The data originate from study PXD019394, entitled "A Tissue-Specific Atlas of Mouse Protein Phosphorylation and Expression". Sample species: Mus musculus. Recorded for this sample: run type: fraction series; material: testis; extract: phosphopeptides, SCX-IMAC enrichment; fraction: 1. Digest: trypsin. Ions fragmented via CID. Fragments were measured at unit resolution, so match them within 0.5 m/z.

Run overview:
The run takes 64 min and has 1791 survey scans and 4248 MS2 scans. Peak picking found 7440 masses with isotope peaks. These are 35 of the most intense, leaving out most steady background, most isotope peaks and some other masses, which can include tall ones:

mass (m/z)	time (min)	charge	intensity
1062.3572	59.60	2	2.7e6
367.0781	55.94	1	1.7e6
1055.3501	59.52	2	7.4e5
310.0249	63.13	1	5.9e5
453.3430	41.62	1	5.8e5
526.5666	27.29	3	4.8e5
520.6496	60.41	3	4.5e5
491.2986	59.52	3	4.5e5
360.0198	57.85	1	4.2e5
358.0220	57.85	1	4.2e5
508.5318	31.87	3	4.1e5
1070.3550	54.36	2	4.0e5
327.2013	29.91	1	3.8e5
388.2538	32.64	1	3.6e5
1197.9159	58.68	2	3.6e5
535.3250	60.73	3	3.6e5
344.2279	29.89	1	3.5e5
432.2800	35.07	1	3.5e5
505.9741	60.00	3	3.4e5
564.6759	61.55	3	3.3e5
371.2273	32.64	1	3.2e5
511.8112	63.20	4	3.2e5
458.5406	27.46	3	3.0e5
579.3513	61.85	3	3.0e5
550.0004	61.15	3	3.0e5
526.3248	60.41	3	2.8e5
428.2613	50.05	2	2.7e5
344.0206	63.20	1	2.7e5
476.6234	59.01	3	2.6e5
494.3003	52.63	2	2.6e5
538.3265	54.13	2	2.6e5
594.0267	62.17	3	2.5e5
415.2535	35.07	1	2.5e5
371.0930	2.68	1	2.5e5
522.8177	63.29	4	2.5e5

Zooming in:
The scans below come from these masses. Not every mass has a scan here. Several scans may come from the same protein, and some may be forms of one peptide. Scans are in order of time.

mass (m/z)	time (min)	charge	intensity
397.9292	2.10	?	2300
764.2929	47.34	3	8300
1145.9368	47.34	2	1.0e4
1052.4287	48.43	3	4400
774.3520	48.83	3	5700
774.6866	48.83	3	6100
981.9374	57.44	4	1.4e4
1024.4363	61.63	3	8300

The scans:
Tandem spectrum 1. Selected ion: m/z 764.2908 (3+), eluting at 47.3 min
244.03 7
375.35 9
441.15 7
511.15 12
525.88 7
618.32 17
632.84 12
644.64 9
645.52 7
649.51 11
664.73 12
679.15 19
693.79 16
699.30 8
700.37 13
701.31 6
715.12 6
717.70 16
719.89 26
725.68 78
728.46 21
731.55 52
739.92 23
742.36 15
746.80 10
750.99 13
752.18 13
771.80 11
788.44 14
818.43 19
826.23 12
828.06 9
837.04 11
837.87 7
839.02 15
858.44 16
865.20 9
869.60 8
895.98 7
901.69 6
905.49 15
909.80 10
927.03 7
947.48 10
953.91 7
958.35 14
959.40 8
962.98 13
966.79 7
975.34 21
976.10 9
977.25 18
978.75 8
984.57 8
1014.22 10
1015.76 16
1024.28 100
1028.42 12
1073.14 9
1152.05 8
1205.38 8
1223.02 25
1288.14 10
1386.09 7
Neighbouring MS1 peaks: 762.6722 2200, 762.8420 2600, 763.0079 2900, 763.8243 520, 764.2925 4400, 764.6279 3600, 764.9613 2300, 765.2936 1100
Peptide: S[Phospho]VASNQS[Phospho]EMEYSSLQDMPK
Estimated probability: 50%
Close rivals: SVAS[Phospho]NQS[Phospho]EMEYSSLQDMPK [25%]; S[Phospho]VAS[Phospho]NQSEMEYSSLQDMPK [20%]
The fragments leave the site open.
From: Cell cycle and apoptosis regulator protein 2 (Ccar2, Q8VDP4)
Fragment matches (top candidate):
244.03 7 y2
375.35 9 y3
441.15 7 b5-H3PO4
511.15 12 ?
525.88 7 y9-H2O++
618.32 17 y5
632.84 12 ?
644.64 9 b11-H3PO4++
645.52 7 ?
649.51 11 ?
664.73 12 y11++
679.15 19 ?
693.79 16 b11++
699.30 8 ?
700.37 13 ?
701.31 6 ?
715.12 6 ?
717.70 16 ?
719.89 26 ?
725.68 78 ?
728.46 21 b12-H2O++
731.55 52 ?
739.92 23 ?
742.36 15 ?
746.80 10 ?
750.99 13 ?
752.18 13 ?
771.80 11 b13-H2O++
788.44 14 b14-H3PO4++
818.43 19 y7
826.23 12 ?
828.06 9 y14-H3PO4++
837.04 11 ?
837.87 7 ?
839.02 15 ?
858.44 16 ?
865.20 9 b8-H3PO4
869.60 8 ?
895.98 7 ?
901.69 6 b15++
905.49 15 y8
909.80 10 b16-H3PO4++
927.03 7 ?
947.48 10 ?
953.91 7 ?
958.35 14 ?
959.40 8 ?
962.98 13 ?
966.79 7 ?
975.34 21 b17-H3PO4++
976.10 9 ?
977.25 18 y16++
978.75 8 ?
984.57 8 ?
1014.22 10 ?
1015.76 16 ?
1024.28 100 b17++
1028.42 12 ?
1073.14 9 b18++
1152.05 8 ?
1205.38 8 b10-H2O
1223.02 25 ?
1288.14 10 ?
1386.09 7 ?

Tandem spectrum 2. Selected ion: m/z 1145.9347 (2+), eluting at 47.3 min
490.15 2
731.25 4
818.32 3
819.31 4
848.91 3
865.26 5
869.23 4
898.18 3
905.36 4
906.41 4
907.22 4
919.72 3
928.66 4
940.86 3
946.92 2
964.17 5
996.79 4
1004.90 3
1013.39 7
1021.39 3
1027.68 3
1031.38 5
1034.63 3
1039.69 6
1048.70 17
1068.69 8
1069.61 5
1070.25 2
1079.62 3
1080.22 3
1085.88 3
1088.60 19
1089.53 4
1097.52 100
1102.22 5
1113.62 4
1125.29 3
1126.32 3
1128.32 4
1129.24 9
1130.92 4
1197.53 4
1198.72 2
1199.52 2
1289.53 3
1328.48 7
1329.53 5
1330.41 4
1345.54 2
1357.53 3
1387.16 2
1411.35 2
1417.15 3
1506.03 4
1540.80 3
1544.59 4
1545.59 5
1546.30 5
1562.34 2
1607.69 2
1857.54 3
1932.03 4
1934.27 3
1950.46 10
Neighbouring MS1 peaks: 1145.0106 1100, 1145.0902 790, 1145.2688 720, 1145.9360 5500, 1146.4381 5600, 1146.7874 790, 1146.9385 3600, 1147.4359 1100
Peptide: S[Phospho]VAS[Phospho]NQSEMEYSSLQDMPK
Estimated probability: 70%
Close rivals: S[Phospho]VASNQS[Phospho]EMEYSSLQDMPK [15%]
The fragments leave the site open.
From: Cell cycle and apoptosis regulator protein 2 (Ccar2, Q8VDP4)
Fragment matches (top candidate):
490.15 2 y4
731.25 4 y6
818.32 3 y7
819.31 4 ?
848.91 3 ?
865.26 5 b8-H3PO4
869.23 4 ?
898.18 3 ?
905.36 4 y8
906.41 4 ?
907.22 4 ?
919.72 3 ?
928.66 4 ?
940.86 3 ?
946.92 2 ?
964.17 5 ?
996.79 4 ?
1004.90 3 ?
1013.39 7 ?
1021.39 3 ?
1027.68 3 ?
1031.38 5 ?
1034.63 3 ?
1039.69 6 ?
1048.70 17 ?
1068.69 8 y9
1069.61 5 y9 isotope
1070.25 2 ?
1079.62 3 ?
1080.22 3 ?
1085.88 3 ?
1088.60 19 ?
1089.53 4 ?
1097.52 100 ?
1102.22 5 ?
1113.62 4 ?
1125.29 3 b10-H3PO4
1126.32 3 ?
1128.32 4 ?
1129.24 9 ?
1130.92 4 ?
1197.53 4 y10
1198.72 2 y10 isotope
1199.52 2 ?
1289.53 3 ?
1328.48 7 y11
1329.53 5 y11 isotope
1330.41 4 ?
1345.54 2 ?
1357.53 3 ?
1387.16 2 ?
1411.35 2 ?
1417.15 3 ?
1506.03 4 ?
1540.80 3 ?
1544.59 4 y13
1545.59 5 ?
1546.30 5 ?
1562.34 2 ?
1607.69 2 ?
1857.54 3 ?
1932.03 4 ?
1934.27 3 ?
1950.46 10 ?

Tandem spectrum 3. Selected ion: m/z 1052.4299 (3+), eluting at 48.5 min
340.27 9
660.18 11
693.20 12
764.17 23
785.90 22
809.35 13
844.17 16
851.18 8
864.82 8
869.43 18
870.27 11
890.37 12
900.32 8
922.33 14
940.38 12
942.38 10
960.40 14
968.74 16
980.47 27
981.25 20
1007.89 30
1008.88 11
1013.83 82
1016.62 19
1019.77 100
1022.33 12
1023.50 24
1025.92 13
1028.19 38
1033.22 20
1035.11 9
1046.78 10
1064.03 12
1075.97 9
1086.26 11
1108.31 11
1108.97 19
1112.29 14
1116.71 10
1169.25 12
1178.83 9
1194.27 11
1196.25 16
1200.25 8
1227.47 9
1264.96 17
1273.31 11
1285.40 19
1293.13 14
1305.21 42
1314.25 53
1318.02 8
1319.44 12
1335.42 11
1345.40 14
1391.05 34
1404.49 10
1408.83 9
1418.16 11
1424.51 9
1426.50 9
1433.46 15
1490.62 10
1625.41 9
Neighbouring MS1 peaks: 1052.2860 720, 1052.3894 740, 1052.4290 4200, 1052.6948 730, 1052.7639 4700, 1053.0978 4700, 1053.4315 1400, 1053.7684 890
Peptide: ESLAQGPDAATADELS[Phospho]SLGS[Phospho]DSEANGFAER
Estimated probability: 55%
Close rivals: ESLAQGPDAATADELSS[Phospho]LGS[Phospho]DSEANGFAER [15%]; ESLAQGPDAATADELS[Phospho]SLGSDS[Phospho]EANGFAER [10%]
The fragments leave the site open.
From: TBC1 domain family member 10A (Tbc1d10a, P58802)
Fragment matches (top candidate):
340.27 9 ?
660.18 11 y12++
693.20 12 y6
764.17 23 y7
785.90 22 ?
809.35 13 ?
844.17 16 y15++
851.18 8 ?
864.82 8 ?
869.43 18 b9
870.27 11 b9 isotope
890.37 12 ?
900.32 8 y16++
922.33 14 b10-H2O
940.38 12 b10
942.38 10 ?
960.40 14 ?
968.74 16 ?
980.47 27 y9
981.25 20 ?
1007.89 30 ?
1008.88 11 ?
1013.83 82 y18-NH3++ or y18-H2O++
1016.62 19 ?
1019.77 100 precursor-H3PO4+++
1022.33 12 ?
1023.50 24 b11-H2O
1025.92 13 ?
1028.19 38 ?
1033.22 20 ?
1035.11 9 ?
1046.78 10 ?
1064.03 12 ?
1075.97 9 ?
1086.26 11 ?
1108.31 11 y20++
1108.97 19 ?
1112.29 14 b12
1116.71 10 ?
1169.25 12 ?
1178.83 9 ?
1194.27 11 ?
1196.25 16 b23++
1200.25 8 ?
1227.47 9 b13
1264.96 17 y25-H3PO4++
1273.31 11 ?
1285.40 19 y24++
1293.13 14 ?
1305.21 42 y25-H2O++
1314.25 53 y25++
1318.02 8 ?
1319.44 12 y12
1335.42 11 ?
1345.40 14 ?
1391.05 34 b27++
1404.49 10 ?
1408.83 9 ?
1418.16 11 ?
1424.51 9 ?
1426.50 9 b28++
1433.46 15 ?
1490.62 10 ?
1625.41 9 ?

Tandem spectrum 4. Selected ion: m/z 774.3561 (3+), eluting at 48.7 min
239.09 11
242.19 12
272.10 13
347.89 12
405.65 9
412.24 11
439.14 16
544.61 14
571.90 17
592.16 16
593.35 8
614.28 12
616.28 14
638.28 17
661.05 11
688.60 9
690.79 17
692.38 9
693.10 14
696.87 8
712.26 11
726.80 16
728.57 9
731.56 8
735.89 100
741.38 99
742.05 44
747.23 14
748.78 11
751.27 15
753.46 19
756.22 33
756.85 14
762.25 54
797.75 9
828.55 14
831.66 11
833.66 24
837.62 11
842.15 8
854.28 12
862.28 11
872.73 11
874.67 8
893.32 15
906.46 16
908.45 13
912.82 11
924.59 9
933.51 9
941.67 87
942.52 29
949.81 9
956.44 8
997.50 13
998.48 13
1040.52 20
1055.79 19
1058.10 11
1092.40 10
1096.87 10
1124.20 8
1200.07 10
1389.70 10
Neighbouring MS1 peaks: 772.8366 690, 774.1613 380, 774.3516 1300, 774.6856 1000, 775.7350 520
Peptide: LQLDGSLTLNSSS[Phospho]SSLQAS[Phospho]PR
Estimated probability: 45%
Close rivals: LQLDGSLTLNSS[Phospho]SSSLQAS[Phospho]PR [20%]; LQLDGSLTLNSSSS[Phospho]SLQAS[Phospho]PR [15%]; LQLDGSLTLNS[Phospho]SSSSLQAS[Phospho]PR [10%]
The fragments leave the site open.
From: Enhancer of mRNA-decapping protein 4 (Edc4, Q3UJB9)
Fragment matches (top candidate):
239.09 11 ?
242.19 12 b2
272.10 13 y2
347.89 12 ?
405.65 9 ?
412.24 11 y4-H3PO4
439.14 16 y3
544.61 14 ?
571.90 17 b11++
592.16 16 ?
593.35 8 ?
614.28 12 b6
616.28 14 ?
638.28 17 y5
661.05 11 ?
688.60 9 ?
690.79 17 y12++
692.38 9 ?
693.10 14 ?
696.87 8 ?
712.26 11 ?
726.80 16 ?
728.57 9 ?
731.56 8 ?
735.89 100 ?
741.38 99 precursor-H3PO4+++
742.05 44 ?
747.23 14 y13++
748.78 11 ?
751.27 15 y6
753.46 19 ?
756.22 33 ?
756.85 14 ?
762.25 54 ?
797.75 9 y14++
828.55 14 b8
831.66 11 ?
833.66 24 b16-H2O++
837.62 11 ?
842.15 8 b16++
854.28 12 y15++
862.28 11 ?
872.73 11 ?
874.67 8 ?
893.32 15 b18-H3PO4++
906.46 16 b17++
908.45 13 y8-NH3
912.82 11 ?
924.59 9 b9-NH3
933.51 9 ?
941.67 87 b9
942.52 29 b9 isotope
949.81 9 ?
956.44 8 ?
997.50 13 ?
998.48 13 ?
1040.52 20 y19++
1055.79 19 y20-H3PO4++ or b10
1058.10 11 ?
1092.40 10 y9
1096.87 10 ?
1124.20 8 ?
1200.07 10 ?
1389.70 10 ?

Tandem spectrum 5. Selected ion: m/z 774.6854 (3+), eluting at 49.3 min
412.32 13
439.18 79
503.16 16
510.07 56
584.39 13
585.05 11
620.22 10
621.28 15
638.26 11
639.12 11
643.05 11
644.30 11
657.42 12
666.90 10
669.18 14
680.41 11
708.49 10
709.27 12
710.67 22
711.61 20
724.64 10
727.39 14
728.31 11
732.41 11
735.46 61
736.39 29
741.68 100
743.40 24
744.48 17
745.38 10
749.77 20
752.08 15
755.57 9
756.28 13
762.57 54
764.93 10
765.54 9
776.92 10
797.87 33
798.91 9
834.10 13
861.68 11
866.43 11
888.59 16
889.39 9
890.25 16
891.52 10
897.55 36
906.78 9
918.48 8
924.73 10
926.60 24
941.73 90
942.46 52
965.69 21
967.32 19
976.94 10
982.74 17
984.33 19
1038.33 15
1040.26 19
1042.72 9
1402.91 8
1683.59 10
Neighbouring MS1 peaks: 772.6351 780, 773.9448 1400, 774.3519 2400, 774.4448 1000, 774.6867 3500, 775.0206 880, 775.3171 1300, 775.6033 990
Peptide: LQLDGSLTLNSSSS[Phospho]SLQAS[Phospho]PR via the M+1 peak
Estimated probability: 30%
Close rivals: LQLDGSLTLNSSSSS[Phospho]LQAS[Phospho]PR via the M+1 peak [20%]; LQLDGSLTLNS[Phospho]SSSSLQAS[Phospho]PR via the M+1 peak [20%]; LQLDGSLTLNSS[Phospho]SSSLQAS[Phospho]PR via the M+1 peak [10%]
The fragments leave the site open.
From: Enhancer of mRNA-decapping protein 4 (Edc4, Q3UJB9), if the peptide is right
Fragment matches (top candidate):
412.32 13 y4-H3PO4
439.18 79 y3
503.16 16 y8++
510.07 56 y4
584.39 13 ?
585.05 11 y11-H3PO4++
620.22 10 y5-H2O
621.28 15 y5-NH3
638.26 11 y5
639.12 11 ?
643.05 11 ?
644.30 11 ?
657.42 12 ?
666.90 10 ?
669.18 14 ?
680.41 11 ?
708.49 10 ?
709.27 12 ?
710.67 22 ?
711.61 20 ?
724.64 10 ?
727.39 14 b7
728.31 11 ?
732.41 11 ?
735.46 61 ?
736.39 29 ?
741.68 100 precursor-H3PO4+++
743.40 24 ?
744.48 17 ?
745.38 10 ?
749.77 20 ?
752.08 15 ?
755.57 9 ?
756.28 13 ?
762.57 54 ?
764.93 10 ?
765.54 9 ?
776.92 10 b15-H2O++
797.87 33 y14++
798.91 9 ?
834.10 13 ?
861.68 11 ?
866.43 11 ?
888.59 16 ?
889.39 9 ?
890.25 16 ?
891.52 10 ?
897.55 36 b17-H2O++ or y16++
906.78 9 b17++
918.48 8 ?
924.73 10 ?
926.60 24 y17++
941.73 90 b9 or b18++
942.46 52 ?
965.69 21 ?
967.32 19 ?
976.94 10 ?
982.74 17 ?
984.33 19 y18++
1038.33 15 ?
1040.26 19 ?
1042.72 9 ?
1402.91 8 ?
1683.59 10 ?

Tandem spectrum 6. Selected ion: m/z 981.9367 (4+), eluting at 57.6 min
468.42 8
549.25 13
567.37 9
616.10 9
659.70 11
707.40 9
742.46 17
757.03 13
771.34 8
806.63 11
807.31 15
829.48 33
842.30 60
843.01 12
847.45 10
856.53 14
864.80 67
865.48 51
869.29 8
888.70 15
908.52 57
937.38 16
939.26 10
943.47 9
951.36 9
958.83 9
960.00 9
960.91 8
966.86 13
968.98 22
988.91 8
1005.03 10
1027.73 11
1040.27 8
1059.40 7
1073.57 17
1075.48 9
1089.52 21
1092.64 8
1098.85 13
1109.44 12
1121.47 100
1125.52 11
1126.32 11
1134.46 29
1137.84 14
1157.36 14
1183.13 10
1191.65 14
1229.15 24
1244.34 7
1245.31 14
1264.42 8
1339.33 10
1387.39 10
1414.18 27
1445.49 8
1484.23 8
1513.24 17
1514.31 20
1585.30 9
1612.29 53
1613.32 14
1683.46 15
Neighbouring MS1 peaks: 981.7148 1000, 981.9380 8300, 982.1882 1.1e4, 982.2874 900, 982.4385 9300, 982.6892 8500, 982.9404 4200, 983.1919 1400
Peptide: not identified

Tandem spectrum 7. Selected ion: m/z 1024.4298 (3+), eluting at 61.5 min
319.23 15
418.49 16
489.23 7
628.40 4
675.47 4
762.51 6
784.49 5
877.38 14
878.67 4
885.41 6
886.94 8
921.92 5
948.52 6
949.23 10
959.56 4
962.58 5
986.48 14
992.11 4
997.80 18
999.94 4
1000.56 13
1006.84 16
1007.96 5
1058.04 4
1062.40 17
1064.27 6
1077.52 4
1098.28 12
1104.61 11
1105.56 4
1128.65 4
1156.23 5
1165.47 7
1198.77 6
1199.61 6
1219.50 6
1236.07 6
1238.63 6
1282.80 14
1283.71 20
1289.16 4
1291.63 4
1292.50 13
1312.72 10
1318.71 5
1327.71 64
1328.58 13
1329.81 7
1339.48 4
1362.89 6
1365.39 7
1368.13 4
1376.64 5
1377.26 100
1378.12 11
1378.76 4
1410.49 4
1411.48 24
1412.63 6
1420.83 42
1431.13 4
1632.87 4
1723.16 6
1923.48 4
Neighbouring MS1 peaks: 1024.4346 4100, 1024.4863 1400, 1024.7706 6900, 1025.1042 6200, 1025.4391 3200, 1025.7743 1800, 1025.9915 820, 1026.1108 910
Peptide: LDS[Phospho]PPPS[Phospho]PITEASEAAEAAEADSWAVSGR
Estimated probability: 75%
Close rivals: LDSPPPS[Phospho]PIT[Phospho]EASEAAEAAEADSWAVSGR [5%]
The fragments leave the site open.
From: 182 kDa tankyrase-1-binding protein (Tnks1bp1, P58871), if the peptide is right
Fragment matches (top candidate):
319.23 15 y3
418.49 16 y4
489.23 7 y5
628.40 4 ?
675.47 4 y6
762.51 6 y7
784.49 5 ?
877.38 14 y8
878.67 4 ?
885.41 6 ?
886.94 8 ?
921.92 5 ?
948.52 6 y9
949.23 10 b19-H3PO4++
959.56 4 ?
962.58 5 b18++
986.48 14 ?
992.11 4 ?
997.80 18 b19++
999.94 4 ?
1000.56 13 ?
1006.84 16 ?
1007.96 5 ?
1058.04 4 ?
1062.40 17 b20++
1064.27 6 b9
1077.52 4 y10
1098.28 12 b21++
1104.61 11 ?
1105.56 4 ?
1128.65 4 ?
1156.23 5 ?
1165.47 7 b10
1198.77 6 ?
1199.61 6 ?
1219.50 6 y12
1236.07 6 ?
1238.63 6 ?
1282.80 14 ?
1283.71 20 ?
1289.16 4 ?
1291.63 4 ?
1292.50 13 b24++
1312.72 10 ?
1318.71 5 b25-H2O++
1327.71 64 b25++
1328.58 13 ?
1329.81 7 ?
1339.48 4 ?
1362.89 6 ?
1365.39 7 b12
1368.13 4 b26-H2O++
1376.64 5 ?
1377.26 100 b26++
1378.12 11 ?
1378.76 4 ?
1410.49 4 ?
1411.48 24 b27-H2O++
1412.63 6 ?
1420.83 42 b27++
1431.13 4 ?
1632.87 4 ?
1723.16 6 ?
1923.48 4 ?

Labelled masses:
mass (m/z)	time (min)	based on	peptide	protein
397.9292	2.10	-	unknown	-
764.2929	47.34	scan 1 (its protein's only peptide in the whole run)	S[Phospho]VASNQS[Phospho]EMEYSSLQDMPK (site uncertain)	Ccar2 (rests on one peptide)
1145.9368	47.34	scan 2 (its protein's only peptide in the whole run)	S[Phospho]VAS[Phospho]NQSEMEYSSLQDMPK (site uncertain)	Ccar2 (rests on one peptide)
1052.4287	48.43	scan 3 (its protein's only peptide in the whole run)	ESLAQGPDAATADELS[Phospho]SLGS[Phospho]DSEANGFAER (site uncertain)	Tbc1d10a (rests on one peptide)
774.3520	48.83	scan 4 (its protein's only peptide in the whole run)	LQLDGSLTLNSSS[Phospho]SSLQAS[Phospho]PR (site uncertain)	Edc4 (rests on one peptide)
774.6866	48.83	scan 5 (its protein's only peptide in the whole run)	LQLDGSLTLNSSSS[Phospho]SLQAS[Phospho]PR via the M+1 peak (only a guess)	Edc4, if the peptide is right (rests on one peptide)
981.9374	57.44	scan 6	unknown	-
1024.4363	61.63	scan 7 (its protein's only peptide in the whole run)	LDS[Phospho]PPPS[Phospho]PITEASEAAEAAEADSWAVSGR (uncertain)	Tnks1bp1, if the peptide is right (rests on one peptide)